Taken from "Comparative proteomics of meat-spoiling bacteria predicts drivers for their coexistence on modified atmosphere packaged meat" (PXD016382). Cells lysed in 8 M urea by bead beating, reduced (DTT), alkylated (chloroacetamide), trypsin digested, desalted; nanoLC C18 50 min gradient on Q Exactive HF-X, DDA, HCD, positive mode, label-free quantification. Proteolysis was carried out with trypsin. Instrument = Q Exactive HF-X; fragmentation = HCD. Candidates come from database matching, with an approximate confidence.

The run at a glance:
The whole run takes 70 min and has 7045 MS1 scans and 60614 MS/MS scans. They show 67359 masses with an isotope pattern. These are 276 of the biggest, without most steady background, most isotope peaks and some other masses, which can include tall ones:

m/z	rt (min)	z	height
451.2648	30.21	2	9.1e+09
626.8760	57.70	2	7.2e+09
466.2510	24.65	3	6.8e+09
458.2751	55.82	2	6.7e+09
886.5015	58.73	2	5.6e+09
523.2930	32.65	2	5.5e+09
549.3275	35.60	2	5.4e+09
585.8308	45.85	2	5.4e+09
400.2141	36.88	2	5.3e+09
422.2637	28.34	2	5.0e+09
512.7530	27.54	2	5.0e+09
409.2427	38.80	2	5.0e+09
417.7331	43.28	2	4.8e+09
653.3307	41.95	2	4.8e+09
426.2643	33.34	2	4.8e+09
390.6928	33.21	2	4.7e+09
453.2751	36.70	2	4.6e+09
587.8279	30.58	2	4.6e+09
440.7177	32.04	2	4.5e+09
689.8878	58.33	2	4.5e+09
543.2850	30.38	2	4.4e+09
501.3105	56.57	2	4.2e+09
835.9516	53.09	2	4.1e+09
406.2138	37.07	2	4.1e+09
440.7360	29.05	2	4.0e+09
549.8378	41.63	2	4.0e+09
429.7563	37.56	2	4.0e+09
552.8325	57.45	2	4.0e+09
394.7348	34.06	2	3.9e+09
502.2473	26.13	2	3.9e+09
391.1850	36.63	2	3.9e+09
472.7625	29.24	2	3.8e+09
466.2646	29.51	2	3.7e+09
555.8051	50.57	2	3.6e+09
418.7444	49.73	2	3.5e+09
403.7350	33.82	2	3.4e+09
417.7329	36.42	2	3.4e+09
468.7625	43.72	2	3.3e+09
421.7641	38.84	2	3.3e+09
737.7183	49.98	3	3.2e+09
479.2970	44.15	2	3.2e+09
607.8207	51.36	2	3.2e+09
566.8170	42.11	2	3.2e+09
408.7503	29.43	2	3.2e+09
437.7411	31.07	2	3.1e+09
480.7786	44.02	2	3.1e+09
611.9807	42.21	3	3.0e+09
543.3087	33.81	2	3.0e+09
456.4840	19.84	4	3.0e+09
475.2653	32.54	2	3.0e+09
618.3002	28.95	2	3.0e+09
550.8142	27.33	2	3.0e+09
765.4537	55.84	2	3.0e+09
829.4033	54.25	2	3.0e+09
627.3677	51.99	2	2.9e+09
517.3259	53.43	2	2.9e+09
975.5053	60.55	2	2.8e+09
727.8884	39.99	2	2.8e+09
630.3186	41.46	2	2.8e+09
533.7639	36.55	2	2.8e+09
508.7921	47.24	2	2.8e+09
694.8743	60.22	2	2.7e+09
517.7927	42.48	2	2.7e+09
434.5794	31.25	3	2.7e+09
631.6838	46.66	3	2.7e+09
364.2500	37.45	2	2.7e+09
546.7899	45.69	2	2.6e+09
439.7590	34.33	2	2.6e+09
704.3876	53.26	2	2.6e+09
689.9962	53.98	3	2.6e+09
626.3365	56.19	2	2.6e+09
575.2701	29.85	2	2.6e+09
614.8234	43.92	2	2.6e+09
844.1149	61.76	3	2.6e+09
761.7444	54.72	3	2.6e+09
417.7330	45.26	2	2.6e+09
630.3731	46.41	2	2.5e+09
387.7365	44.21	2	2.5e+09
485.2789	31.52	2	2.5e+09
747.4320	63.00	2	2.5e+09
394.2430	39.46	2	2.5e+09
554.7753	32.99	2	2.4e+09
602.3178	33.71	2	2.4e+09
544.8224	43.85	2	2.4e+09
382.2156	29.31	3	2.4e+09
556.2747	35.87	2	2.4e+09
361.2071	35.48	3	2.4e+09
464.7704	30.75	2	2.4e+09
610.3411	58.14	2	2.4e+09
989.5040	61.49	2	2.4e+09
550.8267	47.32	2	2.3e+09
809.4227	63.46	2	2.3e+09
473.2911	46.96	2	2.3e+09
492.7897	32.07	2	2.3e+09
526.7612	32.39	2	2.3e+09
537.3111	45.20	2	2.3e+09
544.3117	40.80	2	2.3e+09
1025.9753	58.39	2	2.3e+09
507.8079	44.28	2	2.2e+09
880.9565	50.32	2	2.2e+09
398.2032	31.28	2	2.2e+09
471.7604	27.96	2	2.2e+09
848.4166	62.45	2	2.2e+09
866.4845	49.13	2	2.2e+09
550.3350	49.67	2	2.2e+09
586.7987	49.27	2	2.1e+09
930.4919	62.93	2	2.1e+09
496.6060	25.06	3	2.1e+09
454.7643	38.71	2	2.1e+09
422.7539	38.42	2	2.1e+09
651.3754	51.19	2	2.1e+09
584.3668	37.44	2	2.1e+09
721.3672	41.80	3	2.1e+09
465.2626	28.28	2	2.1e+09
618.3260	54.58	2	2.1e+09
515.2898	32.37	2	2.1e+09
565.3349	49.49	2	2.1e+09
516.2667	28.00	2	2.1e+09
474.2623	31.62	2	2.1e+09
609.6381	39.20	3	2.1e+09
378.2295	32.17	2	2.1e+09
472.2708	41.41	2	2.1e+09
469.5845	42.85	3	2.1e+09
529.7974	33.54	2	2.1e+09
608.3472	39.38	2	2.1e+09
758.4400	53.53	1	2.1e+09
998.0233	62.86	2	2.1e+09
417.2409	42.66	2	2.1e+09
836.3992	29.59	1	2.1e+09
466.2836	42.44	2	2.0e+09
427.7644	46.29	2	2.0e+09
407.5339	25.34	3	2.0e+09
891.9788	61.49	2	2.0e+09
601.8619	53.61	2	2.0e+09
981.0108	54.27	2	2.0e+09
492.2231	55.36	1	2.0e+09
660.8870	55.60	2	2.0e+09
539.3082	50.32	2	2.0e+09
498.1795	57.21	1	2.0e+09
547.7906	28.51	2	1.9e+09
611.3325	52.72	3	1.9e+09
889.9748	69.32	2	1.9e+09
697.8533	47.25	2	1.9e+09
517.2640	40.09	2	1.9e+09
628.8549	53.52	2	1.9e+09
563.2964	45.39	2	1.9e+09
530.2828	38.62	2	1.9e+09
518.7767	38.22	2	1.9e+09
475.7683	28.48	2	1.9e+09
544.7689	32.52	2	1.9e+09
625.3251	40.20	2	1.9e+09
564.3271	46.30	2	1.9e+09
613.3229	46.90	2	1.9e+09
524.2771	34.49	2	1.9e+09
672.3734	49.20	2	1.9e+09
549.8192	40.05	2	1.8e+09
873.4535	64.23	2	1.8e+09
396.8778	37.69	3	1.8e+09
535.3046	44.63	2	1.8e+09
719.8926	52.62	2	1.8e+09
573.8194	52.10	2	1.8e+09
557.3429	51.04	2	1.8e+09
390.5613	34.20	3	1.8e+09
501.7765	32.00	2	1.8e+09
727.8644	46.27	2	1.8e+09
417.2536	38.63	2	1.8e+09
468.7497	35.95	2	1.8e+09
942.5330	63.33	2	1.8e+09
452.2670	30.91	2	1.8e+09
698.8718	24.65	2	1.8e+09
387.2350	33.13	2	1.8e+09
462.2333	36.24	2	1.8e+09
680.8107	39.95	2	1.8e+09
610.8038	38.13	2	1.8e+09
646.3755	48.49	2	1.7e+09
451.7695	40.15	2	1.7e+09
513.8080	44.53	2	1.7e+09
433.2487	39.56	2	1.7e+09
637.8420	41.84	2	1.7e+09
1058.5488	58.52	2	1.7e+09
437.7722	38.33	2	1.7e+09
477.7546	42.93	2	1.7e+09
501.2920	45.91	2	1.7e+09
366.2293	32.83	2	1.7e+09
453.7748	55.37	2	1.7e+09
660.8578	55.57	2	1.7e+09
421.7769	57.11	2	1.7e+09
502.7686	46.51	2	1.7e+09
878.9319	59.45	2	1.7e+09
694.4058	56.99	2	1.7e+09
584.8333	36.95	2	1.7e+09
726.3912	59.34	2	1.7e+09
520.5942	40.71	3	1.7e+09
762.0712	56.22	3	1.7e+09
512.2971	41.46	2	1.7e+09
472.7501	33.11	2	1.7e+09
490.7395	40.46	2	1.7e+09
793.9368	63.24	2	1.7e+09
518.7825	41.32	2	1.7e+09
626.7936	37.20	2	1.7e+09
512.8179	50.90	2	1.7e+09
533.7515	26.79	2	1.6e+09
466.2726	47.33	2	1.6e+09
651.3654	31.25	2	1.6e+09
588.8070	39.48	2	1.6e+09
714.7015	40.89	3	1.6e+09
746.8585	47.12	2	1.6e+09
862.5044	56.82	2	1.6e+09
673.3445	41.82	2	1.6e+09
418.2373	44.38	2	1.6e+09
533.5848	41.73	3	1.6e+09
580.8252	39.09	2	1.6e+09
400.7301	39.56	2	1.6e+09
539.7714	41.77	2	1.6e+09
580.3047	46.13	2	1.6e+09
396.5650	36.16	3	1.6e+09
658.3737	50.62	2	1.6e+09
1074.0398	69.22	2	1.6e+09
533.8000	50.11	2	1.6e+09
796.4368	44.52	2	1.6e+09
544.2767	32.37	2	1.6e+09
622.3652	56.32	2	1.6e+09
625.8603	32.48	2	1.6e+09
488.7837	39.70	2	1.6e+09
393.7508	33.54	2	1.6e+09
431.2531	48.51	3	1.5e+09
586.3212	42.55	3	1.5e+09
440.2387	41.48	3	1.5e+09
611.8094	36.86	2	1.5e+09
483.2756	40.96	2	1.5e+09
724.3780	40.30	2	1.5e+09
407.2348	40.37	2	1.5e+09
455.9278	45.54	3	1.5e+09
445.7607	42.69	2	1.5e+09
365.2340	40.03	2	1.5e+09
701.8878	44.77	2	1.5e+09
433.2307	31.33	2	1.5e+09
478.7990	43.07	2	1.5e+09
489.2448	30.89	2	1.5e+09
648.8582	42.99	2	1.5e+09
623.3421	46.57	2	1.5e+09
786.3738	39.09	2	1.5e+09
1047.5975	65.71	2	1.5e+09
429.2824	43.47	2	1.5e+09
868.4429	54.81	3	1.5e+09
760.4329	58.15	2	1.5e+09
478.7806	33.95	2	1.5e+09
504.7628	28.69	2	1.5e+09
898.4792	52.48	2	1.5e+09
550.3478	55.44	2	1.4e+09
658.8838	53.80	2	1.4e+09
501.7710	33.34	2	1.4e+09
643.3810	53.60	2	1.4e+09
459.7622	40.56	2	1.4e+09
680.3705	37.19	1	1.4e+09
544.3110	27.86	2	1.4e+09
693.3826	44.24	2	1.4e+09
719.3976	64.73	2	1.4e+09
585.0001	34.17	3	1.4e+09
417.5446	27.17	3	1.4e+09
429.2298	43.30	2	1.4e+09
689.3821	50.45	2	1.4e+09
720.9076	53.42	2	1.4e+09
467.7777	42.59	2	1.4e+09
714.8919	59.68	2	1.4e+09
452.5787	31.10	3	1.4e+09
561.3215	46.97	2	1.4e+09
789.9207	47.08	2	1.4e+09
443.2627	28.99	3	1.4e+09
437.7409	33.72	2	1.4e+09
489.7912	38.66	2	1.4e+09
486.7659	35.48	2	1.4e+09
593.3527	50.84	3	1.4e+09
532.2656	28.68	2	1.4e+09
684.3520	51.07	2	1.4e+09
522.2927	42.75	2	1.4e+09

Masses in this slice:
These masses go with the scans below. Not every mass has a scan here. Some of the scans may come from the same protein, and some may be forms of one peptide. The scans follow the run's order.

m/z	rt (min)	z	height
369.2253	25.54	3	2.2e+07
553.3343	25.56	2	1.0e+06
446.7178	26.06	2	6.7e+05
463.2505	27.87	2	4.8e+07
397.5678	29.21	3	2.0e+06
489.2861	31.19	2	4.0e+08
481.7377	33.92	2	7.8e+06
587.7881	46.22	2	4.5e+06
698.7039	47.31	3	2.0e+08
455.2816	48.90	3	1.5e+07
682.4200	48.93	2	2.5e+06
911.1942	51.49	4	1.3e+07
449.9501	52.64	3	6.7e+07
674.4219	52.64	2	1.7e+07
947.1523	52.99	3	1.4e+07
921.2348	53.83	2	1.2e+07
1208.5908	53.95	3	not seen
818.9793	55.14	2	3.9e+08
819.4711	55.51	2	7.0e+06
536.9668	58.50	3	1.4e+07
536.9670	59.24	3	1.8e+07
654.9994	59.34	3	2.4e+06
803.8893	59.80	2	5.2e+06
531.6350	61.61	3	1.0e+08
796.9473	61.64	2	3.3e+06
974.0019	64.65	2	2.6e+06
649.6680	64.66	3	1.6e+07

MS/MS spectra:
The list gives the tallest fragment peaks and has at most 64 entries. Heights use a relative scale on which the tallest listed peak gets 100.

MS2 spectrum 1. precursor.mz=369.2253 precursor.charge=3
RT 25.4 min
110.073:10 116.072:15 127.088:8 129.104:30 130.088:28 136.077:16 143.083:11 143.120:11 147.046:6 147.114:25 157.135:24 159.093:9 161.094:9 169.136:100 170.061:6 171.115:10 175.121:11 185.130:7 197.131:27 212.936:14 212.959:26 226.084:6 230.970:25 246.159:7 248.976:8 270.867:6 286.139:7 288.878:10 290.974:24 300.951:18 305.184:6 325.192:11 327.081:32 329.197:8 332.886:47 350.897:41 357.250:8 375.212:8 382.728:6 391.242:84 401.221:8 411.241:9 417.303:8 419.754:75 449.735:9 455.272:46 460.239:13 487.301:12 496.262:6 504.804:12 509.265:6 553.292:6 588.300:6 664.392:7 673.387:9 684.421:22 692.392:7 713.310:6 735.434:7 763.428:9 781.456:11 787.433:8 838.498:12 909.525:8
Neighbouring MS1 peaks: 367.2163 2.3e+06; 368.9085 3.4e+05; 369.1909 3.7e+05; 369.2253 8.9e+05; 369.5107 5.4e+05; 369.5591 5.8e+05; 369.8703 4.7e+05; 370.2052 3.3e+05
Assigned peaks:
| m/z | ion |
|---|---|
| 129.10 | y1-H2O |
| 130.09 | y1-NH3 |
| 143.12 | int(VA-CO) |
| 147.11 | y1 |
| 169.14 | a2 |
| 171.12 | int(VA) |
| 197.13 | b2 |
| 325.19 | b4 |
| 357.25 | y3 |
| 375.21 | b8++ |
| 382.73 | y7-NH3++ |
| 391.24 | y7++ |
| 411.24 | y8-NH3++ |
| 419.75 | y8++ |
| 455.27 | y9++ |
| 504.80 | y10++ |
| 684.42 | y6 |
| 838.50 | y8 |
| 909.53 | y9 |
Leading candidate: PVAGPGNRPLK, 99%
From: DNA-directed RNA polymerase subunit beta' (rpoC, A0A9Q3SUC4)

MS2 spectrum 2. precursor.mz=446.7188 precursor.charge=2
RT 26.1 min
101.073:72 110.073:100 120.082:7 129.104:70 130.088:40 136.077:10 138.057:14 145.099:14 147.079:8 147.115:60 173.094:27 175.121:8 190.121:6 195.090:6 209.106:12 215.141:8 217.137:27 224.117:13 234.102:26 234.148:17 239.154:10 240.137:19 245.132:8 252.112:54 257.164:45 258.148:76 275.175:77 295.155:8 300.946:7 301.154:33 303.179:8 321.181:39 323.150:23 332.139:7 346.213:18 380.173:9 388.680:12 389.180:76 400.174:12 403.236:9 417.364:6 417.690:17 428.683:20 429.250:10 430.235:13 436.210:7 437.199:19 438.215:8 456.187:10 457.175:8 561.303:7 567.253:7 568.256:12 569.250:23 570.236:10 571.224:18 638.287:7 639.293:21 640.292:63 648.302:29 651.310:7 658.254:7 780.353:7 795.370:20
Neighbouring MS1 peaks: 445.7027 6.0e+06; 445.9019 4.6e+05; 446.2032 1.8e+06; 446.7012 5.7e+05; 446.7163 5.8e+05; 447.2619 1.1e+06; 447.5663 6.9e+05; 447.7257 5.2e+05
Assigned peaks:
| m/z | ion |
|---|---|
| 101.07 | Imm-Q |
| 120.08 | Imm-F |
| 175.12 | y1 |
| 217.14 | a2 |
| 245.13 | b2 |
| 303.18 | y2 |
| 389.18 | y6-H2O++ |
| 648.30 | y5 |
| 795.37 | y6 |
Leading candidate: PFTDEQR, 40%
From: DNA-directed RNA polymerase subunit beta' (rpoC, A0A9Q3SUC4), if the peptide is right

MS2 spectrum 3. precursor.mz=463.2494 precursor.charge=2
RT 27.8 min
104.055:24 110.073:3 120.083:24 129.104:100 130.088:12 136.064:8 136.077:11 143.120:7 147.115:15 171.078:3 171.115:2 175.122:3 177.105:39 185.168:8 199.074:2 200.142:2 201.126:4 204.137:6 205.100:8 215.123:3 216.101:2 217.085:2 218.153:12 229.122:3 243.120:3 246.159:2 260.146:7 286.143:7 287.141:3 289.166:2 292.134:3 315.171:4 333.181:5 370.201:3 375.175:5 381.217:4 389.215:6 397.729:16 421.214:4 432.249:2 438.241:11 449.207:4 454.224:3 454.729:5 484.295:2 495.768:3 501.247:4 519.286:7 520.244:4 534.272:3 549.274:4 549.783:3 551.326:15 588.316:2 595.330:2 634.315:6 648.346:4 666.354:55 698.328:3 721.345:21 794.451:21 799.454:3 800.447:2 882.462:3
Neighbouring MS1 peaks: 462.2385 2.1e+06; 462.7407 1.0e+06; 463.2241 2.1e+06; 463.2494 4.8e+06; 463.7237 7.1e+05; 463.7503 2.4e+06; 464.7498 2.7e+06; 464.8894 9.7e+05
Assigned peaks:
| m/z | ion |
|---|---|
| 104.06 | Imm-M |
| 129.10 | y1-H2O |
| 130.09 | y1-NH3 |
| 136.08 | Imm-Y |
| 143.12 | int(LG-CO) |
| 147.12 | y1 |
| 171.12 | int(LG) |
| 200.14 | y2-H2O |
| 201.13 | y2-NH3 |
| 218.15 | y2 |
| 229.12 | int(DL) |
| 243.12 | b2-NH3 |
| 260.15 | b2 |
| 286.14 | int(DLG) |
| 375.18 | b3 |
| 381.22 | y3 |
| 389.22 | y7-NH3++ |
| 397.73 | y7++ |
| 421.21 | y4-NH3 |
| 438.24 | y4 |
| 449.21 | int(DLGY) |
| 551.33 | y5 |
| 648.35 | y6-H2O |
| 666.35 | y6 |
| 794.45 | y7 |
Leading candidate: MKDLGYAK, 99%
From: DNA-directed RNA polymerase subunit beta' (rpoC, A0A9Q3SUC4)
Further peaks fit a co-eluting peptide: GFSNSVEGK (2+, m/z 462.73): y2 204.14, b2 205.10, b3 292.13, y3 333.18, y4 432.25, y5 519.29

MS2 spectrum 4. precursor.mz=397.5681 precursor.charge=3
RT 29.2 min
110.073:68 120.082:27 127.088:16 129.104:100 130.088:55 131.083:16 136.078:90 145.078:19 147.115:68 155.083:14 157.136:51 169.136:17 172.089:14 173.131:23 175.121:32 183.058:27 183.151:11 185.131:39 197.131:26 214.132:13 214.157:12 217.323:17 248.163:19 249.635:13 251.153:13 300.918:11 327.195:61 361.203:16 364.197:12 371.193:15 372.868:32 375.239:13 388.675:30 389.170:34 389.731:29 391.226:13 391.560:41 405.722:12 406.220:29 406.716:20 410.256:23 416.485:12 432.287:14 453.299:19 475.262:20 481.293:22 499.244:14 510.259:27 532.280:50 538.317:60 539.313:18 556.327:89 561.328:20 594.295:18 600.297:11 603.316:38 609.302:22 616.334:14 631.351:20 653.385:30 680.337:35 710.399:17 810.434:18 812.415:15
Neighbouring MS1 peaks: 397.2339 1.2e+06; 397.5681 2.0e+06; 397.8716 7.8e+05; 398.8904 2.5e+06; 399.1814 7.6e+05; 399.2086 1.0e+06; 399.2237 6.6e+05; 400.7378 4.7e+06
Assigned peaks:
| m/z | ion |
|---|---|
| 214.13 | b2 |
| 327.20 | y6++ |
| 391.23 | y8++ |
| 391.56 | p-H2O+++ |
| 410.26 | b4 |
| 453.30 | a5 |
| 481.29 | b5 |
| 538.32 | b6 |
| 556.33 | y5 |
| 653.39 | y6 |
| 710.40 | y7 |
Leading candidate: GRPVAGPGNRPL, 80%
From: DNA-directed RNA polymerase subunit beta' (rpoC, A0A9Q3SUC4), if the peptide is right

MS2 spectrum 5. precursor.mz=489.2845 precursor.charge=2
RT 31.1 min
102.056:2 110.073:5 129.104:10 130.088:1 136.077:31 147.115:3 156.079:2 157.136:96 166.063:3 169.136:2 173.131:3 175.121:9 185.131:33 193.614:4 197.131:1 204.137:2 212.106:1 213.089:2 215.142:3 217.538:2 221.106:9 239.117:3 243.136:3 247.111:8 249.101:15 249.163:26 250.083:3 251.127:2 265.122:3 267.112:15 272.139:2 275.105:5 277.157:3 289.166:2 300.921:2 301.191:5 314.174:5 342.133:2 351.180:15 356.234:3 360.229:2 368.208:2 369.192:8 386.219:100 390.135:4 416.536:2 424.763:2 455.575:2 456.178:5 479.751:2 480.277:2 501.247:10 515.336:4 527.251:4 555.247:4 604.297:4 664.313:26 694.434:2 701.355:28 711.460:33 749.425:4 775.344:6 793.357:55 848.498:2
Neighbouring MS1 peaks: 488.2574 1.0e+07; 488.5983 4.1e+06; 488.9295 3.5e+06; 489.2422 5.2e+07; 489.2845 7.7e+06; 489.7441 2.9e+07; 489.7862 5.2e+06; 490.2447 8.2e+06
Assigned peaks:
| m/z | ion |
|---|---|
| 102.06 | a1 |
| 110.07 | Imm-H |
| 175.12 | y1 |
| 239.12 | a2 |
| 249.10 | b2-H2O |
| 267.11 | b2 |
| 272.14 | y2-NH3 |
| 289.17 | y2 |
| 356.23 | y6++ |
| 424.76 | y7++ |
| 480.28 | p-H2O++ |
| 515.34 | y4 |
| 694.43 | y6-NH3 |
| 711.46 | y6 |
Leading candidate: EHPVLLNR, 99%
From: DNA-directed RNA polymerase subunit beta' (rpoC, A0A9Q3SUC4)

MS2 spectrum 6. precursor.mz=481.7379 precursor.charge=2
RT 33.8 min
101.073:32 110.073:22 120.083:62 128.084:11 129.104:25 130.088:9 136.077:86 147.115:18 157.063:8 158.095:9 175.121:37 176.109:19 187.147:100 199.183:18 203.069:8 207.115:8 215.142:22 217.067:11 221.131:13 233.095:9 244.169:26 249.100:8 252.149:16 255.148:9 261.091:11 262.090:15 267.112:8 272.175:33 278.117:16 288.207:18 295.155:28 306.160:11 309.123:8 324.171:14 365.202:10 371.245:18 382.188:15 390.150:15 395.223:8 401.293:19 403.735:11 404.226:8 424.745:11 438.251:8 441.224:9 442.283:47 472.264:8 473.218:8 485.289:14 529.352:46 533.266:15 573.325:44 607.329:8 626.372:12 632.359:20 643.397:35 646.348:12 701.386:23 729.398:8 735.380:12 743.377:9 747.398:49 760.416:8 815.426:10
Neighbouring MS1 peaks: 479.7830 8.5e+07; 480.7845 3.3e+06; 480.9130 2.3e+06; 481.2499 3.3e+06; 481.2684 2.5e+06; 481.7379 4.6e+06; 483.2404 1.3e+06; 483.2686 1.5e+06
Assigned peaks:
| m/z | ion |
|---|---|
| 101.07 | Imm-Q |
| 158.10 | y1-NH3 |
| 175.12 | y1 |
| 255.15 | y2-NH3 |
| 262.09 | b2 |
| 272.18 | y2 |
| 390.15 | b3 |
| 442.28 | y4 |
| 573.33 | y5 |
| 701.39 | y6 |
| 815.43 | y7 |
Leading candidate: M[Oxidation]NQMGLPR, 99%
From: DNA-directed RNA polymerase subunit beta' (rpoC, A0A9Q3SUC4)

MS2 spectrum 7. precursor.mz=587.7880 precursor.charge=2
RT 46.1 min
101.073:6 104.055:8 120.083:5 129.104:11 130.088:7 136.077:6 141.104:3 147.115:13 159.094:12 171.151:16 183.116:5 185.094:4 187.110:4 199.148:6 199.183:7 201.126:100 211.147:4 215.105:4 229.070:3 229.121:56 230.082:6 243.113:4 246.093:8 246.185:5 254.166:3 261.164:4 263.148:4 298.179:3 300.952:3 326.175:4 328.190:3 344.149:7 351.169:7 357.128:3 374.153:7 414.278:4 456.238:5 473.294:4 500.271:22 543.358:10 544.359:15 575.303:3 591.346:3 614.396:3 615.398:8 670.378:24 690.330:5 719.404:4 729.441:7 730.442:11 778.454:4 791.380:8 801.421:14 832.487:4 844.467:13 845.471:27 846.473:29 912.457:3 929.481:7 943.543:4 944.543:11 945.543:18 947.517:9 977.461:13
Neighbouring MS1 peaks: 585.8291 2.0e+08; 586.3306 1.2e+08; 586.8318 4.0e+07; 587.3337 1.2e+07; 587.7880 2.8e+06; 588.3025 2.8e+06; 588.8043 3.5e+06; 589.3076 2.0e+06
Assigned peaks:
| m/z | ion |
|---|---|
| 101.07 | Imm-Q |
| 104.06 | Imm-M |
| 229.07 | b2-NH3 |
| 246.09 | b2 |
| 357.13 | b3-NH3 |
| 374.15 | b3 |
| 500.27 | y4 |
| 670.38 | y6 |
| 801.42 | y7 |
| 912.46 | y8-NH3 |
| 929.48 | y8 |
Leading candidate: MNQMGLPRPM, 80%
From: DNA-directed RNA polymerase subunit beta' (rpoC, A0A9Q3SUC4), if the peptide is right

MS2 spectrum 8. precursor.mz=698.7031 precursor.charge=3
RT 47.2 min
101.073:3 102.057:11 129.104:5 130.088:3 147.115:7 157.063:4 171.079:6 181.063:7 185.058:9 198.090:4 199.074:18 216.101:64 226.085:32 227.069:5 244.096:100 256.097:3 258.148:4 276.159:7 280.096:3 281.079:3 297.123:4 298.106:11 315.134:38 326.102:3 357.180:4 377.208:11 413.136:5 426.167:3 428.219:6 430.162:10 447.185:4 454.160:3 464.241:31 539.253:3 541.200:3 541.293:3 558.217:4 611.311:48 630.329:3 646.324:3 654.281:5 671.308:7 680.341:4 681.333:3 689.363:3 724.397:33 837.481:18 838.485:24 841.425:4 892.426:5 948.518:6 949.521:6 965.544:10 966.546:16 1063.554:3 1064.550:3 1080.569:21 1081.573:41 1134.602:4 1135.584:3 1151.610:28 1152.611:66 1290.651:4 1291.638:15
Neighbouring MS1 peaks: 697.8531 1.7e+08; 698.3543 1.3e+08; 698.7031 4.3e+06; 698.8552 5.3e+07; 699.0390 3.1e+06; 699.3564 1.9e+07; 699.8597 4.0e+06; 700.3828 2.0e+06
Assigned peaks:
| m/z | ion |
|---|---|
| 630.33 | y11++ |
| 841.43 | y15++ |
| 892.43 | y7 |
Leading candidate: IGIQTSSFPAAKPFTDEQR via the M+1 peak, 40%
From: DNA-directed RNA polymerase subunit beta' (rpoC, A0A9Q3SUC4), if the peptide is right

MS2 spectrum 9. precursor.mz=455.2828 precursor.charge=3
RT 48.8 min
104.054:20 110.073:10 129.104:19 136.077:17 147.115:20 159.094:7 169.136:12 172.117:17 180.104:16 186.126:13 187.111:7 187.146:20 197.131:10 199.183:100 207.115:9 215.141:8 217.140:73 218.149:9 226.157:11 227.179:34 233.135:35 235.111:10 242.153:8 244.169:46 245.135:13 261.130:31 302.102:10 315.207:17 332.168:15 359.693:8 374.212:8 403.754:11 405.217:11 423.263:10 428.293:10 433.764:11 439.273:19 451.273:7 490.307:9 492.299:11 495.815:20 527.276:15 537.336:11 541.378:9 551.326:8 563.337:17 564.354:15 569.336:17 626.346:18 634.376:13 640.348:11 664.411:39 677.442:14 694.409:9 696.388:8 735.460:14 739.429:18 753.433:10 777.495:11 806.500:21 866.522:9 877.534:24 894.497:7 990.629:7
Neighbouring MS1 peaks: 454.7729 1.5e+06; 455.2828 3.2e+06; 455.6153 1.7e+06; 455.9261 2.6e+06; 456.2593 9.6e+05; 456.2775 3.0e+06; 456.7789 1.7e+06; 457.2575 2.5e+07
Assigned peaks:
| m/z | ion |
|---|---|
| 104.05 | Imm-M |
| 110.07 | Imm-H |
| 129.10 | y1-H2O |
| 147.12 | y1 |
| 199.18 | a2 |
| 226.16 | y2-H2O |
| 227.18 | b2 |
| 244.17 | y2 |
| 315.21 | y3 |
| 332.17 | int(M[Oxidation]LA) |
| 374.21 | b3 |
| 403.75 | y8++ |
| 428.29 | y4 |
| 439.27 | y9++ |
| 495.82 | y10++ |
| 537.34 | y11-CH4SO++ |
| 541.38 | y5 |
| 569.34 | y11++ |
| 735.46 | y7 |
| 806.50 | y8 |
| 877.53 | y9 |
| 990.63 | y10 |
Leading candidate: LLM[Oxidation]LAAGHILAPK, 99%
From: DNA-directed RNA polymerase subunit beta' (rpoC, A0A9Q3SUC4)

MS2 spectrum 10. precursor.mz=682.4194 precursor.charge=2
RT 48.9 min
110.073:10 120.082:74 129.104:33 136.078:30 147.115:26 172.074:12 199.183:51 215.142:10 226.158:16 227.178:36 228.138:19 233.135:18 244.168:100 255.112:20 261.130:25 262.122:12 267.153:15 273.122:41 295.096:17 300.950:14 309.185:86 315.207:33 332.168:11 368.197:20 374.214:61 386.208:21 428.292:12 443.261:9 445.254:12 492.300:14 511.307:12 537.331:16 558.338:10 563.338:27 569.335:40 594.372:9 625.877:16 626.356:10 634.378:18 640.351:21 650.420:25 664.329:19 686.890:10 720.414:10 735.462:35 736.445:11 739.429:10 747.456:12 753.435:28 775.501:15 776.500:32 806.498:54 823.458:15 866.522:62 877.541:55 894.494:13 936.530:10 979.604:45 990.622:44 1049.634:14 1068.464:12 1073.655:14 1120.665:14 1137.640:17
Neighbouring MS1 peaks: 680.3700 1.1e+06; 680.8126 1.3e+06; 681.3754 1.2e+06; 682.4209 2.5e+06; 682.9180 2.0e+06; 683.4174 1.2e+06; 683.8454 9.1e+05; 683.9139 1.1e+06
The same neutral mass as scan 9, in a different charge state and at about the same time. The peaks in common include that scan's y2, y3, y4, y7, y8, y9, y10 and y11++.
Assigned peaks:
| m/z | ion |
|---|---|
| 110.07 | Imm-H |
| 129.10 | y1-H2O |
| 147.12 | y1 |
| 199.18 | a2 |
| 226.16 | y2-H2O |
| 227.18 | b2 |
| 233.14 | int(LM[Oxidation]-CO) |
| 244.17 | y2 |
| 261.13 | int(LM[Oxidation]) |
| 315.21 | y3 |
| 332.17 | int(M[Oxidation]LA) |
| 374.21 | b3 |
| 428.29 | y4 |
| 445.25 | int(LM[Oxidation]LA) |
| 537.33 | y11-CH4SO++ |
| 558.34 | b5 |
| 569.34 | y11++ |
| 625.88 | y12++ |
| 650.42 | p-CH4SO++ |
| 735.46 | y7 |
| 806.50 | y8 |
| 823.46 | b8 |
| 877.54 | y9 |
| 990.62 | y10 |
| 1049.63 | b10 |
| 1073.66 | y11-CH4SO |
| 1120.67 | b11 |
Leading candidate: LLM[Oxidation]LAAGHILAPK, 99%
From: DNA-directed RNA polymerase subunit beta' (rpoC, A0A9Q3SUC4)

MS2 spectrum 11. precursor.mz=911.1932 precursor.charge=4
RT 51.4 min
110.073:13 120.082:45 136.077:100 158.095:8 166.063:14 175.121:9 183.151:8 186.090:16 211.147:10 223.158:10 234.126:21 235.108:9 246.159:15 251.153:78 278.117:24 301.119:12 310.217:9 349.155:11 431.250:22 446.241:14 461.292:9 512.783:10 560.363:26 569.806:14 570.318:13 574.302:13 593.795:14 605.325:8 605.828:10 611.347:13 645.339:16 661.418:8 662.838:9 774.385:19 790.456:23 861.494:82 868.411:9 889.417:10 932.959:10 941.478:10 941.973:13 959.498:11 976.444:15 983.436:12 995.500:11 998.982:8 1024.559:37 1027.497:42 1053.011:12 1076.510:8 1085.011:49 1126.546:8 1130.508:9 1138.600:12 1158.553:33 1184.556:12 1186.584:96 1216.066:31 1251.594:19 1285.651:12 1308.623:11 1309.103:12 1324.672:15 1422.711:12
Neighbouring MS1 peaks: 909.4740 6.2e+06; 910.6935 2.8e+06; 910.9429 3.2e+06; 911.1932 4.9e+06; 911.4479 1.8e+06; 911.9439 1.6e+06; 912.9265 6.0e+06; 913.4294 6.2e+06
Assigned peaks:
| m/z | ion |
|---|---|
| 110.07 | Imm-H |
| 120.08 | Imm-F |
| 136.08 | Imm-Y |
| 158.10 | y1-NH3 |
| 175.12 | y1 |
| 183.15 | int(PL-CO) |
| 186.09 | int(NA) |
| 211.15 | int(PL) |
| 223.16 | a2 |
| 246.16 | y2 |
| 251.15 | b2 |
| 278.12 | int(YN) |
| 301.12 | int(NAD) |
| 310.22 | int(PLV) |
| 349.16 | int(AYN) |
| 431.25 | b8++ |
| 446.24 | y4 |
| 461.29 | b4 |
| 512.78 | b9++ |
| 560.36 | b5 |
| 569.81 | b10++ |
| 574.30 | y5 |
| 593.80 | y11++ |
| 605.33 | b11++ |
| 605.83 | b11++ 13C |
| 611.35 | int(PLVTEA) |
| 645.34 | y6 |
| 661.42 | b6 |
| 662.84 | b12++ |
| 774.39 | y7 |
| 790.46 | b7 |
| 861.49 | b8 |
| 889.42 | y8 |
| 932.96 | y17-NH3++ |
| 941.48 | y17++ |
| 941.97 | y17++ 13C |
| 976.44 | y9 |
| 995.50 | y19-CH4SO++ |
| 998.98 | y18++ |
| 1024.56 | b9 |
| 1027.50 | y19++ |
| 1053.01 | y20-CH4SO++ |
| 1085.01 | y20++ |
| 1126.55 | y21-CH4SO++ |
| 1138.60 | b10 |
| 1158.55 | y21++ |
| 1186.58 | y11 |
| 1216.07 | y22++ |
| 1285.65 | y12 |
| 1324.67 | b12 |
| 1422.71 | y13 |
Leading candidate: LHPLVTEAYNADFDGDQM[Oxidation]AIHVPLSDEAQAEAR via the M+2 peak, 99%
From: DNA-directed RNA polymerase subunit beta' (rpoC, A0A9Q3SUC4)

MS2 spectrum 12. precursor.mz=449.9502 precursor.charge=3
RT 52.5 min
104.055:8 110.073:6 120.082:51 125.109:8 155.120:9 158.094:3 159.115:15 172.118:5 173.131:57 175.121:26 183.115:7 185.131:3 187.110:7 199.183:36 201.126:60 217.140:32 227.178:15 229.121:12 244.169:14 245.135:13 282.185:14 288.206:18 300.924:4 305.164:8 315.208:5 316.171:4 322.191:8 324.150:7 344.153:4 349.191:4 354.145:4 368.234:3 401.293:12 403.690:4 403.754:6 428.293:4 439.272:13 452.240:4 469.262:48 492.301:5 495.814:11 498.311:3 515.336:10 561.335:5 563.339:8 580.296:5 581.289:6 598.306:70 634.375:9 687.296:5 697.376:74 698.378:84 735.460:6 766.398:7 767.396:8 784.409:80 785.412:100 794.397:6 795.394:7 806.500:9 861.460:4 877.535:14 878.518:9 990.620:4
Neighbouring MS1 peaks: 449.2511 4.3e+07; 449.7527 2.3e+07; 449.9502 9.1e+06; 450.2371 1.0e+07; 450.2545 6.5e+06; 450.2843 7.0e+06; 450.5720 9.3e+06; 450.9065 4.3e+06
Compared with scan 10, this peptide measures about 16.00 Da lighter. Shared peaks include scan 10's b2, y2, y3, y4, y7, y8, y9 and y10. Shifted by that mass, divided by the ion's charge: that scan's y11++ to 561.34.
Assigned peaks:
| m/z | ion |
|---|---|
| 104.06 | Imm-M |
| 110.07 | Imm-H |
| 199.18 | a2 |
| 227.18 | b2 |
| 244.17 | y2 |
| 315.21 | y3 |
| 368.23 | y7++ |
| 403.75 | y8++ |
| 428.29 | y4 |
| 439.27 | y9++ |
| 495.81 | y10++ |
| 561.34 | y11++ |
| 735.46 | y7 |
| 806.50 | y8 |
| 877.54 | y9 |
| 990.62 | y10 |
Leading candidate: LLMLAAGHILAPK, 90%
From: DNA-directed RNA polymerase subunit beta' (rpoC, A0A9Q3SUC4)

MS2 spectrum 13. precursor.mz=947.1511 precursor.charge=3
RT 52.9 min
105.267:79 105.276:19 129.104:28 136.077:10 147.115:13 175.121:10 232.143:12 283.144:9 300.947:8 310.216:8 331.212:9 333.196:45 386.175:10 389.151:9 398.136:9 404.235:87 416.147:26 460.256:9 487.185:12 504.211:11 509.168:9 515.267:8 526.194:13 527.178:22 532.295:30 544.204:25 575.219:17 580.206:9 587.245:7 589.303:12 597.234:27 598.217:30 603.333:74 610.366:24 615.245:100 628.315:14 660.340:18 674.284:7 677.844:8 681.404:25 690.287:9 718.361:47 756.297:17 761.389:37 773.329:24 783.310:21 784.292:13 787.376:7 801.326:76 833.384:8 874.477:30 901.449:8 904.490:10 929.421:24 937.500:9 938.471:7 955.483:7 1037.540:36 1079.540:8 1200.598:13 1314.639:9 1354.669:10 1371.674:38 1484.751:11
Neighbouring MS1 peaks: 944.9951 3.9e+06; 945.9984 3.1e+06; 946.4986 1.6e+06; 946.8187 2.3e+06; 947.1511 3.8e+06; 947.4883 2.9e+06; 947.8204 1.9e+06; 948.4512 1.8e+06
Assigned peaks:
| m/z | ion |
|---|---|
| 136.08 | Imm-Y |
| 175.12 | y1 |
| 232.14 | y2 |
| 283.14 | b3-H2O |
| 310.22 | int(PIV) |
| 331.21 | y3 |
| 460.26 | y4 |
| 575.22 | int(PSQDM[Oxidation]) |
| 589.30 | y5 |
| 610.37 | b6 |
| 628.32 | b12++ |
| 660.34 | y6 |
| 677.84 | b13++ |
| 681.40 | b7 |
| 761.39 | y7 |
| 874.48 | y8 |
| 901.45 | b17++ |
| 1037.54 | y9 |
| 1079.54 | y19++ |
| 1200.60 | y10 |
| 1314.64 | y11 |
| 1354.67 | b13 |
| 1371.67 | y12 |
| 1484.75 | y13 |
Leading candidate: DGKPIVAPSQDM[Oxidation]VIGNYYLTAEEVGR via the M+1 peak, 98%
From: DNA-directed RNA polymerase subunit beta' (rpoC, A0A9Q3SUC4)

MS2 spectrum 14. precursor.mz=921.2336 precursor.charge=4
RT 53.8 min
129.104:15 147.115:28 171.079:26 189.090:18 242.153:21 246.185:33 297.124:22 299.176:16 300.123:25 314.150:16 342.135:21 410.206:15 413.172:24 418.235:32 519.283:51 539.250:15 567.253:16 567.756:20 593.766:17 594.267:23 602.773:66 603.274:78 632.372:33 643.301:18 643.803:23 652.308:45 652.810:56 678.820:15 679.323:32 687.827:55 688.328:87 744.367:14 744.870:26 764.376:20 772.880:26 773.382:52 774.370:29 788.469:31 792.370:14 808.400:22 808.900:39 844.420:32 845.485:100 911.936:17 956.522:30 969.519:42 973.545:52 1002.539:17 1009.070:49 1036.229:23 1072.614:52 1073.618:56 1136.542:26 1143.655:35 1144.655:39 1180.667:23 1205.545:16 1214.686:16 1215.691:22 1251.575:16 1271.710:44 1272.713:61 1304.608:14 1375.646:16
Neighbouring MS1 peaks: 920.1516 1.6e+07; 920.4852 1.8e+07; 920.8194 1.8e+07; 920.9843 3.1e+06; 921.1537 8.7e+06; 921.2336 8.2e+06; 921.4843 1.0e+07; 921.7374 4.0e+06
Assigned peaks:
| m/z | ion |
|---|---|
| 129.10 | y1-H2O |
| 147.12 | y1 |
| 171.08 | b2-H2O |
| 189.09 | b2 |
| 300.12 | b3-H2O |
| 844.42 | b9-H2O |
| 969.52 | y27+++ |
| 1002.54 | y28+++ |
| 1009.07 | y19++ |
| 1036.23 | y29+++ |
| 1180.67 | y22++ |
Leading candidate: STESGLTVSMNDVTELPEKPAILADAHQQVATVTK via the M+1 peak, 45%; else STESGLTVSMN[Deamidated]DVTELPEKPAILADAHQQVATVTK, 15%
From: DNA-directed RNA polymerase subunit beta' (rpoC, A0A9Q3SUC4), if the peptide is right

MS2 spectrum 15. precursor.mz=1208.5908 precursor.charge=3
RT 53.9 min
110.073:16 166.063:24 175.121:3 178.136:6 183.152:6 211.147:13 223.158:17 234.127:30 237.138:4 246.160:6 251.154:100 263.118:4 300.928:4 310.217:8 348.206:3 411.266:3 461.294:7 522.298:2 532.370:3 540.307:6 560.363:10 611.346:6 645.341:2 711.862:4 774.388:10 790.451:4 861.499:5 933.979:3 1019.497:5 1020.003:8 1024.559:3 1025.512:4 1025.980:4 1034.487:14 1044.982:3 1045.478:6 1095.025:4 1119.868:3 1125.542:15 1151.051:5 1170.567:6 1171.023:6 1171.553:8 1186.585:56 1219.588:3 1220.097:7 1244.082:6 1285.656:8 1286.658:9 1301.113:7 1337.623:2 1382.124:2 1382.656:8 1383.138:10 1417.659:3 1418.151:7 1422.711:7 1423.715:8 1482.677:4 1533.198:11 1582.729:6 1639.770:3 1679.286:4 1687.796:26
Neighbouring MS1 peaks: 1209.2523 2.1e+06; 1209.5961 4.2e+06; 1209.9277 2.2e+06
Assigned peaks:
| m/z | ion |
|---|---|
| 110.07 | Imm-H |
| 175.12 | y1 |
| 183.15 | int(PL-CO) |
| 211.15 | int(PL) |
| 223.16 | a2 |
| 237.14 | int(HV) |
| 246.16 | y2 |
| 251.15 | b2 |
| 310.22 | int(PLV) |
| 348.21 | b3 |
| 411.27 | int(PLVT) |
| 461.29 | b4 |
| 532.37 | a5 |
| 540.31 | int(PLVTE) |
| 560.36 | b5 |
| 611.35 | int(PLVTEA) |
| 645.34 | y6 |
| 711.86 | y13++ |
| 774.39 | y7 |
| 790.45 | b7 |
| 861.50 | b8 |
| 1019.50 | y19++ |
| 1020.00 | y19++ 13C |
| 1024.56 | b9 |
| 1044.98 | b19++ |
| 1045.48 | b19++ 13C |
| 1186.59 | y11 |
| 1219.59 | b22++ |
| 1220.10 | b22++ 13C |
| 1285.66 | y12 |
| 1286.66 | y12 13C |
| 1382.12 | y25++ |
| 1417.66 | y26++ |
| 1418.15 | y26++ 13C |
| 1422.71 | y13 |
| 1423.72 | y13 13C |
Leading candidate: LHPLVTEAYNADFDGDQMAIHVPLSDEAQAEAR, 99%
From: DNA-directed RNA polymerase subunit beta' (rpoC, A0A9Q3SUC4)

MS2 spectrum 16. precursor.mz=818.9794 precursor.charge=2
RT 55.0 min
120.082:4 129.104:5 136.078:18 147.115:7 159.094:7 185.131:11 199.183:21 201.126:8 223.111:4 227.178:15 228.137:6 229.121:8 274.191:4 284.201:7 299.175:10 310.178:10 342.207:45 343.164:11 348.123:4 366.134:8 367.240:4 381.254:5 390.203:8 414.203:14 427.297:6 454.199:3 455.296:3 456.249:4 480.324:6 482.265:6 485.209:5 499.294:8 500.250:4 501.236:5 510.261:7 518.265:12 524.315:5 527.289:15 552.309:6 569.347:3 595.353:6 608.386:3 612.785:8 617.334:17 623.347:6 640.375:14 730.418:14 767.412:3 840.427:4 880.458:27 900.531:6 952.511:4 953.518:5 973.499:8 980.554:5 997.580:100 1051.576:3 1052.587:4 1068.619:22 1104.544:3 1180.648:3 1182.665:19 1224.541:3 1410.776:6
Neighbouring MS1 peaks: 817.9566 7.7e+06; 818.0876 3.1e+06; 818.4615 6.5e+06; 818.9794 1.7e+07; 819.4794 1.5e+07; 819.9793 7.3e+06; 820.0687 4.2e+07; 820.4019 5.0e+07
Assigned peaks:
| m/z | ion |
|---|---|
| 129.10 | y1-H2O |
| 147.12 | y1 |
| 199.18 | a2 |
| 201.13 | int(LD-CO) |
| 227.18 | b2 |
| 228.14 | int(LN) |
| 229.12 | int(LD) |
| 284.20 | int(GII) |
| 299.18 | int(LNA) |
| 342.21 | b3 |
| 343.16 | int(DLN) |
| 381.25 | int(PGII) |
| 390.20 | y3 |
| 414.20 | int(DLNA) |
| 427.30 | a4 |
| 455.30 | b4 |
| 456.25 | int(LDLN) |
| 480.32 | int(PGIIV) |
| 499.29 | y9++ |
| 500.25 | y4-H2O |
| 501.24 | y4-NH3 |
| 518.27 | y4 |
| 552.31 | b5-NH3 |
| 608.39 | int(PGIIVQ) |
| 617.33 | y5 |
| 623.35 | b6-NH3 |
| 640.38 | b6 |
| 730.42 | y6 |
| 900.53 | y8 |
| 980.55 | y9-NH3 |
| 997.58 | y9 |
| 1068.62 | y10 |
| 1182.67 | y11 |
| 1410.78 | y13 |
Leading candidate: LLDLNAPGIIVQNEK, 99%
From: DNA-directed RNA polymerase subunit beta' (rpoC, A0A9Q3SUC4)

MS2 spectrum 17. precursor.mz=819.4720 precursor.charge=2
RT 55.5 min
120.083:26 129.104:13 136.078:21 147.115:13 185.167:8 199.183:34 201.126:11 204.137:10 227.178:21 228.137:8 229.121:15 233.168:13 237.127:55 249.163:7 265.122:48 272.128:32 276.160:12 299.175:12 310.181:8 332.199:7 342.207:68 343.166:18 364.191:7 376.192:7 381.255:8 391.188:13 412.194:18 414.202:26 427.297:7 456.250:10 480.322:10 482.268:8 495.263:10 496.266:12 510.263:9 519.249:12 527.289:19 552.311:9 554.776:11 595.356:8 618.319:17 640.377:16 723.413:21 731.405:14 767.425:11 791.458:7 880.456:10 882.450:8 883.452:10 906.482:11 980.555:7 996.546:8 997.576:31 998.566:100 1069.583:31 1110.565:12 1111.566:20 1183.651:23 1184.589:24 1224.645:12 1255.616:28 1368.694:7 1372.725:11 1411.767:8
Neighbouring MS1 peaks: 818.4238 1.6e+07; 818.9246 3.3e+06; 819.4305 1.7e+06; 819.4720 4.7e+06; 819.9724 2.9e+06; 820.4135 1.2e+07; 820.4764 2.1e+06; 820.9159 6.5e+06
Against scan 16, the neutral mass is about 0.99 Da heavier. Shared peaks include that scan's b2, b3, b6 and y1. Moved by the same mass: scan 16's y3 to 391.19, y4 to 519.25, y5 to 618.32, y6 to 731.41, y9 to 998.57.
Assigned peaks:
| m/z | ion |
|---|---|
| 129.10 | y1-H2O |
| 147.12 | y1 |
| 199.18 | a2 |
| 227.18 | b2 |
| 276.16 | y2 |
| 299.18 | int(LNA) |
| 342.21 | b3 |
| 343.17 | int(DLN) |
| 381.26 | int(PGII) |
| 391.19 | y3 |
| 414.20 | int(DLNA) |
| 456.25 | int(LDLN) |
| 480.32 | int(PGIIV) |
| 519.25 | y4 |
| 552.31 | b5-NH3 |
| 618.32 | y5 |
| 640.38 | b6 |
| 731.41 | y6 |
| 980.56 | y9-H2O |
| 998.57 | y9 |
| 1183.65 | y11 |
| 1411.77 | y13 |
Leading candidate: LLDLNAPGIIVQN[Deamidated]EK, 98%
From: DNA-directed RNA polymerase subunit beta' (rpoC, A0A9Q3SUC4)

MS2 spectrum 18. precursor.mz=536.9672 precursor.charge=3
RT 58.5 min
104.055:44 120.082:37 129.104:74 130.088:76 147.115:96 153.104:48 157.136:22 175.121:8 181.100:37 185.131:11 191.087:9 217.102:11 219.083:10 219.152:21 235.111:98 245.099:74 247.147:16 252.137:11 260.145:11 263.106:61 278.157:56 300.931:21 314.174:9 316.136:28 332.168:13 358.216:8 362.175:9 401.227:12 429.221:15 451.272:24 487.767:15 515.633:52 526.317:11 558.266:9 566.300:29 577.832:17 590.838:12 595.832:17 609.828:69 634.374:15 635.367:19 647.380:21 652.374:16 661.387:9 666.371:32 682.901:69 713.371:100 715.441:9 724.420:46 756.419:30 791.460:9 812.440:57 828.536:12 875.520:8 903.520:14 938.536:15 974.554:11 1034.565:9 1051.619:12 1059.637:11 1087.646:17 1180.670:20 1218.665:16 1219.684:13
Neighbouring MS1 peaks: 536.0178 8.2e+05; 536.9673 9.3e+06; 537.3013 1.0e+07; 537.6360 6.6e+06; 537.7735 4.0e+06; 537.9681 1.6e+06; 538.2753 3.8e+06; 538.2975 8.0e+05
Assigned peaks:
| m/z | ion |
|---|---|
| 104.06 | Imm-M |
| 120.08 | Imm-F |
| 129.10 | y1-H2O |
| 130.09 | y1-NH3 |
| 147.12 | y1 |
| 157.14 | int(AI-CO) |
| 181.10 | b2-CH4SO |
| 185.13 | int(AI) |
| 191.09 | int(M[Oxidation]A-CO) |
| 217.10 | a2 |
| 219.08 | int(M[Oxidation]A) |
| 245.10 | b2 |
| 252.14 | b3-CH4SO |
| 260.15 | y2-H2O |
| 278.16 | y2 |
| 314.17 | int(AIE) |
| 316.14 | b3 |
| 332.17 | int(M[Oxidation]AI) |
| 358.22 | int(PFI) |
| 401.23 | a4 |
| 429.22 | b4 |
| 487.77 | b8++ |
| 515.63 | p-CH4SO+++ |
| 526.32 | y8++ |
| 558.27 | b5 |
| 590.84 | y9++ |
| 609.83 | b10++ |
| 635.37 | y5 |
| 647.38 | y10++ |
| 666.37 | b11++ |
| 682.90 | y11++ |
| 724.42 | y12-CH4SO++ |
| 756.42 | y12++ |
| 938.54 | y7 |
| 1051.62 | y8 |
| 1180.67 | y9 |
Leading candidate: PM[Oxidation]AIELFRPFIMK, 99%
From: DNA-directed RNA polymerase subunit beta' (rpoC, A0A9Q3SUC4)

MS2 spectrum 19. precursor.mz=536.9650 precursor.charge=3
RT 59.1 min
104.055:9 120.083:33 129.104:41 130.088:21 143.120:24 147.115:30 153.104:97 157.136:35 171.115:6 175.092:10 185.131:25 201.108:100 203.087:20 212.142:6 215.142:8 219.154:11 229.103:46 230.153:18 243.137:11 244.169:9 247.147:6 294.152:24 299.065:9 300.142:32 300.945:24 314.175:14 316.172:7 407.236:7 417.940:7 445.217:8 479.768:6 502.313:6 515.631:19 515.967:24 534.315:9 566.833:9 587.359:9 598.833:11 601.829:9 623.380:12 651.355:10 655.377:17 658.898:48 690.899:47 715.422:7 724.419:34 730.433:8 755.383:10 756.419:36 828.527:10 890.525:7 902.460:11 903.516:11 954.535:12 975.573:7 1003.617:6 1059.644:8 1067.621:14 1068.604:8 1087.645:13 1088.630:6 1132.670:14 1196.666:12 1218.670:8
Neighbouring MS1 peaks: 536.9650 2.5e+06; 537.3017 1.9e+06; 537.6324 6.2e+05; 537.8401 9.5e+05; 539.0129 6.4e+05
Assigned peaks:
| m/z | ion |
|---|---|
| 104.06 | Imm-M |
| 120.08 | Imm-F |
| 129.10 | y1-H2O |
| 130.09 | y1-NH3 |
| 147.12 | y1 |
| 157.14 | int(AI-CO) |
| 175.09 | int(MA-CO) |
| 185.13 | int(AI) |
| 201.11 | a2 |
| 203.09 | int(MA) |
| 215.14 | int(IE-CO) |
| 229.10 | b2 |
| 230.15 | y2-CH4SO |
| 243.14 | int(IE) |
| 294.15 | y2 |
| 300.14 | b3 |
| 314.18 | int(AIE) |
| 316.17 | int(MAI) |
| 407.24 | y3 |
| 445.22 | int(MAIE) |
| 479.77 | b8++ |
| 502.31 | y8-CH4SO++ |
| 515.63 | p-CH4SO+++ |
| 515.97 | p-CH4SO+++ 13C |
| 534.32 | y8++ |
| 566.83 | y9-CH4SO++ |
| 587.36 | y5-CH4SO |
| 598.83 | y9++ |
| 601.83 | b10++ |
| 623.38 | y10-CH4SO++ |
| 651.36 | y5 |
| 655.38 | y10++ |
| 658.90 | y11-CH4SO++ |
| 690.90 | y11++ |
| 724.42 | y12-CH4SO++ |
| 756.42 | y12++ |
| 954.54 | y7 |
| 1003.62 | y8-CH4SO |
| 1067.62 | y8 |
| 1132.67 | y9-CH4SO |
| 1196.67 | y9 |
Leading candidate: PMAIELFRPFIM[Oxidation]K, 99%
From: DNA-directed RNA polymerase subunit beta' (rpoC, A0A9Q3SUC4)

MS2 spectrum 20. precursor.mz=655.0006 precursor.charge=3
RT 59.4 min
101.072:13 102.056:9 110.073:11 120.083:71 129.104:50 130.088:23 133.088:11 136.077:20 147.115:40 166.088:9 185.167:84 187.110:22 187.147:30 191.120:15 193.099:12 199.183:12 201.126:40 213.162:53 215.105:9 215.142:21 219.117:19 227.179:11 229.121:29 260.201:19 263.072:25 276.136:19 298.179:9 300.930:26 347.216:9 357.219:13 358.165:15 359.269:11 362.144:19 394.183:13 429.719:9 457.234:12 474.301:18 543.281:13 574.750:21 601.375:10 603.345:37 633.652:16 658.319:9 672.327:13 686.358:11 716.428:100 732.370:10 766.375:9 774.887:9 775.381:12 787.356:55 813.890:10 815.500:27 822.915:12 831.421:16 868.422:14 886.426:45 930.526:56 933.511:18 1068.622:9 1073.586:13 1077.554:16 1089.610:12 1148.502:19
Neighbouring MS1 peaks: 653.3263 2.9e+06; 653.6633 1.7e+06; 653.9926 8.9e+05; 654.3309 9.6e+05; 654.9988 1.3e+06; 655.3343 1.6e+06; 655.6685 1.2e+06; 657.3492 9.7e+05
Assigned peaks:
| m/z | ion |
|---|---|
| 102.06 | Imm-E |
| 129.10 | y1-H2O |
| 130.09 | y1-NH3 |
| 147.12 | y1 |
| 185.17 | int(VL-CO) |
| 187.11 | int(DV-CO) |
| 201.13 | a2 |
| 213.16 | int(VL) |
| 215.11 | int(DV) |
| 229.12 | b2 |
| 260.20 | y2 |
| 263.07 | int(M[Oxidation]D) |
| 357.22 | b3 |
| 358.17 | int(LED) |
| 359.27 | y3 |
| 362.14 | int(DVM[Oxidation]) |
| 394.18 | b7++ |
| 457.23 | int(DVLE) |
| 474.30 | y4 |
| 543.28 | b5 |
| 574.75 | b10++ |
| 603.35 | y5 |
| 672.33 | b6 |
| 716.43 | y6 |
| 787.36 | b7 |
| 815.50 | y7 |
| 868.42 | b8-H2O |
| 886.43 | b8 |
| 930.53 | y8 |
| 1077.55 | y9 |
| 1148.50 | b10 |
Leading candidate: IDKADEDVM[Oxidation]DVLEDVIK, 99%
From: DNA-directed RNA polymerase subunit beta' (rpoC, A0A9Q3SUC4)

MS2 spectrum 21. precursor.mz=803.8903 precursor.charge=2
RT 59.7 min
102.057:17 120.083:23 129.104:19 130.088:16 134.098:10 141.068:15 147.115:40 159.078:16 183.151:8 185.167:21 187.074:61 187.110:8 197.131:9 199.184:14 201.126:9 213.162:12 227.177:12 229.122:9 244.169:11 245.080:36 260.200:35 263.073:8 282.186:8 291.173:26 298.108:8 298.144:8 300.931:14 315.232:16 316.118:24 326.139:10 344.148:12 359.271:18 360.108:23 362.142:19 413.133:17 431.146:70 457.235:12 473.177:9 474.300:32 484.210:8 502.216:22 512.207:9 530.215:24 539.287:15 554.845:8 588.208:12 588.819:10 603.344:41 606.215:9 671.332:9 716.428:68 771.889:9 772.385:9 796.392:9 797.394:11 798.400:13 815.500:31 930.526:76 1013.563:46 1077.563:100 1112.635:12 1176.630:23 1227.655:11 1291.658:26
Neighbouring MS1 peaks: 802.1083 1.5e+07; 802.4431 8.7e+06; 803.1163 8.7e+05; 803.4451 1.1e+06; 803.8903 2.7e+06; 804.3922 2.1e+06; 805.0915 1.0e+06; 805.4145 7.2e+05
Relative to scan 20, this peptide measures about 356.21 Da lighter. Recurring here: that scan's y2, y3, y4, y5, y6, y7, y8 and y9. Moved by the same mass: that scan's b6 to 316.12 (b3 here), b7 to 431.15 (b4 here), b8 to 530.22 (b5 here).
Assigned peaks:
| m/z | ion |
|---|---|
| 102.06 | Imm-E |
| 129.10 | y1-H2O |
| 130.09 | y1-NH3 |
| 147.12 | y1 |
| 159.08 | a2 |
| 185.17 | int(VL-CO) |
| 187.07 | b2 |
| 213.16 | int(VL) |
| 245.08 | int(DE) |
| 260.20 | y2 |
| 263.07 | int(M[Oxidation]D) |
| 298.11 | b3-H2O |
| 316.12 | b3 |
| 326.14 | int(EDV-H2O) |
| 344.15 | int(EDV) |
| 359.27 | y3 |
| 360.11 | int(DED) |
| 362.14 | int(DVM[Oxidation]) |
| 413.13 | b4-H2O |
| 431.15 | b4 |
| 457.24 | int(DVLE) |
| 474.30 | y4 |
| 512.21 | b5-H2O |
| 530.22 | b5 |
| 539.29 | y9++ |
| 588.82 | y10++ |
| 603.34 | y5 |
| 716.43 | y6 |
| 771.89 | p-CH4SO++ |
| 772.39 | p-CH4SO++ 13C |
| 815.50 | y7 |
| 930.53 | y8 |
| 1013.56 | y9-CH4SO |
| 1077.56 | y9 |
| 1112.64 | y10-CH4SO |
| 1176.63 | y10 |
| 1227.66 | y11-CH4SO |
| 1291.66 | y11 |
Leading candidate: ADEDVM[Oxidation]DVLEDVIK, 99%
From: DNA-directed RNA polymerase subunit beta' (rpoC, A0A9Q3SUC4)

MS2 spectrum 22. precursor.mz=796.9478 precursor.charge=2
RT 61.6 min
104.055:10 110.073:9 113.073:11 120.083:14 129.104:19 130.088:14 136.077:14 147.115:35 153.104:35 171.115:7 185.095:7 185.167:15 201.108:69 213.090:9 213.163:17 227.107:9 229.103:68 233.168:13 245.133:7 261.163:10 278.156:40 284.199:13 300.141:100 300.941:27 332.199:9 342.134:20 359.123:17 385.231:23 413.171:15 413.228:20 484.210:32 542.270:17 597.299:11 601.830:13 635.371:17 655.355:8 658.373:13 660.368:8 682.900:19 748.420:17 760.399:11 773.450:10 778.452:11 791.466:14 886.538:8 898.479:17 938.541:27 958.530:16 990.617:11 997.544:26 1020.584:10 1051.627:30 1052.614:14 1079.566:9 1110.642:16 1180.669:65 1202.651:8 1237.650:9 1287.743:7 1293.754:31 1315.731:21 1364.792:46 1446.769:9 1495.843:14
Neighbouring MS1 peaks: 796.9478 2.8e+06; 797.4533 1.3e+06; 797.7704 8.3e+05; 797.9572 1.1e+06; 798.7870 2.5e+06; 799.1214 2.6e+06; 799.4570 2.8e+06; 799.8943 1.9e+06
Compared with scan 19, the neutral mass is about 15.99 Da lighter. Recurring here: scan 19's b2, b3, b10++ and y1. Moved by the same mass: scan 19's y2 to 278.16, y5 to 635.37, y7 to 938.54, y8 to 1051.63, y9 to 1180.67.
Assigned peaks:
| m/z | ion |
|---|---|
| 104.06 | Imm-M |
| 120.08 | Imm-F |
| 129.10 | y1-H2O |
| 130.09 | y1-NH3 |
| 147.12 | y1 |
| 201.11 | a2 |
| 229.10 | b2 |
| 233.17 | int(LF-CO) |
| 245.13 | int(PF) |
| 261.16 | int(LF) |
| 278.16 | y2 |
| 300.14 | b3 |
| 385.23 | a4 |
| 413.23 | b4 |
| 542.27 | b5 |
| 601.83 | b10++ |
| 635.37 | y5 |
| 655.36 | b6 |
| 658.37 | b11++ |
| 682.90 | y11++ |
| 748.42 | y12++ |
| 791.47 | y6 |
| 938.54 | y7 |
| 958.53 | b8 |
| 1051.63 | y8 |
| 1180.67 | y9 |
| 1202.65 | b10 |
| 1287.74 | a11 |
| 1293.75 | y10 |
| 1315.73 | b11 |
| 1364.79 | y11 |
| 1446.77 | b12 |
| 1495.84 | y12 |
Leading candidate: PMAIELFRPFIMK, 99%
From: DNA-directed RNA polymerase subunit beta' (rpoC, A0A9Q3SUC4)

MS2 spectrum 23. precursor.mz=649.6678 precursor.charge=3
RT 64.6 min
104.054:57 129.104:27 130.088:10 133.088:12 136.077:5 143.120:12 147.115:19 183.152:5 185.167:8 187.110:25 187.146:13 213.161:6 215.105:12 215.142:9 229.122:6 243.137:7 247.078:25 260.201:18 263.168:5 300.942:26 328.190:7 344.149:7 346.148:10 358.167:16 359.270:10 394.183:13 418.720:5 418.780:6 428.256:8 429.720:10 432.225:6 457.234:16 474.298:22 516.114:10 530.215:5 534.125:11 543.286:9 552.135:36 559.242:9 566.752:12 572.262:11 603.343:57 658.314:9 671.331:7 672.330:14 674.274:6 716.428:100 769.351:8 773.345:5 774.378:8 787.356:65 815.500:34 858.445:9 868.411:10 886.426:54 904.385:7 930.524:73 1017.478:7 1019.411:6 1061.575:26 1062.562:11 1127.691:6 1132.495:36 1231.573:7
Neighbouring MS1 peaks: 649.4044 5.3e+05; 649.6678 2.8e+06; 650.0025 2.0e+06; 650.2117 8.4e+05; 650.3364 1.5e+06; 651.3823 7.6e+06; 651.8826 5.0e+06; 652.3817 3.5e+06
Relative to scan 20, the neutral mass is about 16.00 Da lighter. Recurring here: scan 20's y1, y2, y3, y4, y5, y6, y7 and y8. Moved by the same mass, divided by the ion's charge: that scan's b10 to 1132.50, b10++ to 566.75, y9 to 1061.58.
Assigned peaks:
| m/z | ion |
|---|---|
| 104.05 | Imm-M |
| 129.10 | y1-H2O |
| 130.09 | y1-NH3 |
| 147.12 | y1 |
| 185.17 | int(VL-CO) |
| 187.11 | int(DV-CO) |
| 213.16 | int(VL) |
| 215.11 | int(DV) |
| 215.14 | int(LE-CO) |
| 229.12 | b2 |
| 243.14 | int(LE) |
| 247.08 | int(MD) |
| 260.20 | y2 |
| 328.19 | int(DVL) |
| 344.15 | int(EDV) |
| 346.15 | int(DVM) |
| 358.17 | int(LED) |
| 359.27 | y3 |
| 394.18 | b7++ |
| 428.26 | b4 |
| 457.23 | int(DVLE) |
| 474.30 | y4 |
| 543.29 | b5 |
| 566.75 | b10++ |
| 603.34 | y5 |
| 672.33 | b6 |
| 716.43 | y6 |
| 769.35 | b7-H2O |
| 787.36 | b7 |
| 815.50 | y7 |
| 868.41 | b8-H2O |
| 886.43 | b8 |
| 930.52 | y8 |
| 1017.48 | b9 |
| 1061.58 | y9 |
| 1132.50 | b10 |
| 1231.57 | b11 |
Leading candidate: IDKADEDVMDVLEDVIK, 99%
From: DNA-directed RNA polymerase subunit beta' (rpoC, A0A9Q3SUC4)

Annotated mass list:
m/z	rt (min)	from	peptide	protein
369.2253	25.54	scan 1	PVAGPGNRPLK	rpoC
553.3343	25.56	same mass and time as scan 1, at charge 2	PVAGPGNRPLK	rpoC
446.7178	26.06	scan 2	PFTDEQR (only a guess)	rpoC, if the peptide is right
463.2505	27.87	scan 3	MKDLGYAK	rpoC
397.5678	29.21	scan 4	GRPVAGPGNRPL (uncertain)	rpoC, if the peptide is right
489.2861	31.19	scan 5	EHPVLLNR	rpoC
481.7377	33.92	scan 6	M[Oxidation]NQMGLPR	rpoC
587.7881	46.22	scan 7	MNQMGLPRPM (uncertain)	rpoC, if the peptide is right
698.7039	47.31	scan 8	IGIQTSSFPAAKPFTDEQR via the M+1 peak (only a guess)	rpoC, if the peptide is right
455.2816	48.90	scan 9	LLM[Oxidation]LAAGHILAPK	rpoC
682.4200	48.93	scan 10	LLM[Oxidation]LAAGHILAPK	rpoC
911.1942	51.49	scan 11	LHPLVTEAYNADFDGDQM[Oxidation]AIHVPLSDEAQAEAR via the M+2 peak	rpoC
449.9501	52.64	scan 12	LLMLAAGHILAPK	rpoC
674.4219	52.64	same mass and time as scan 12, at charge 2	LLMLAAGHILAPK	rpoC
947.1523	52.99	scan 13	DGKPIVAPSQDM[Oxidation]VIGNYYLTAEEVGR via the M+1 peak	rpoC
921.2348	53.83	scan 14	STESGLTVSMNDVTELPEKPAILADAHQQVATVTK via the M+1 peak (only a guess)	rpoC, if the peptide is right
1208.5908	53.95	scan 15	LHPLVTEAYNADFDGDQMAIHVPLSDEAQAEAR	rpoC
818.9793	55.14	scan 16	LLDLNAPGIIVQNEK	rpoC
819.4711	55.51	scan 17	LLDLNAPGIIVQN[Deamidated]EK	rpoC
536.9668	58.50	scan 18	PM[Oxidation]AIELFRPFIMK	rpoC
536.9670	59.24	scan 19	PMAIELFRPFIM[Oxidation]K	rpoC
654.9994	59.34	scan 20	IDKADEDVM[Oxidation]DVLEDVIK	rpoC
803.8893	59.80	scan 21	ADEDVM[Oxidation]DVLEDVIK	rpoC
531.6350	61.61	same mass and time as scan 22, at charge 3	PMAIELFRPFIMK	rpoC
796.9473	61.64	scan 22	PMAIELFRPFIMK	rpoC
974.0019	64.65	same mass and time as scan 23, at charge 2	IDKADEDVMDVLEDVIK	rpoC
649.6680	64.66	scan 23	IDKADEDVMDVLEDVIK	rpoC

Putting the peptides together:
- Scans 1, 3, 5, 6, 9, 10, 11, 12, 13, 15, 16, 17, 18, 19, 20, 21, 22 and 23: 11 peptides of DNA-directed RNA polymerase subunit beta' (rpoC, A0A9Q3SUC4). These scans cover residues 272-286, 305-315, 353-373, 391-415, 439-510 and 644-651 of its 1220 residues. Scans 2, 4, 7, 8 and 14 may belong here too.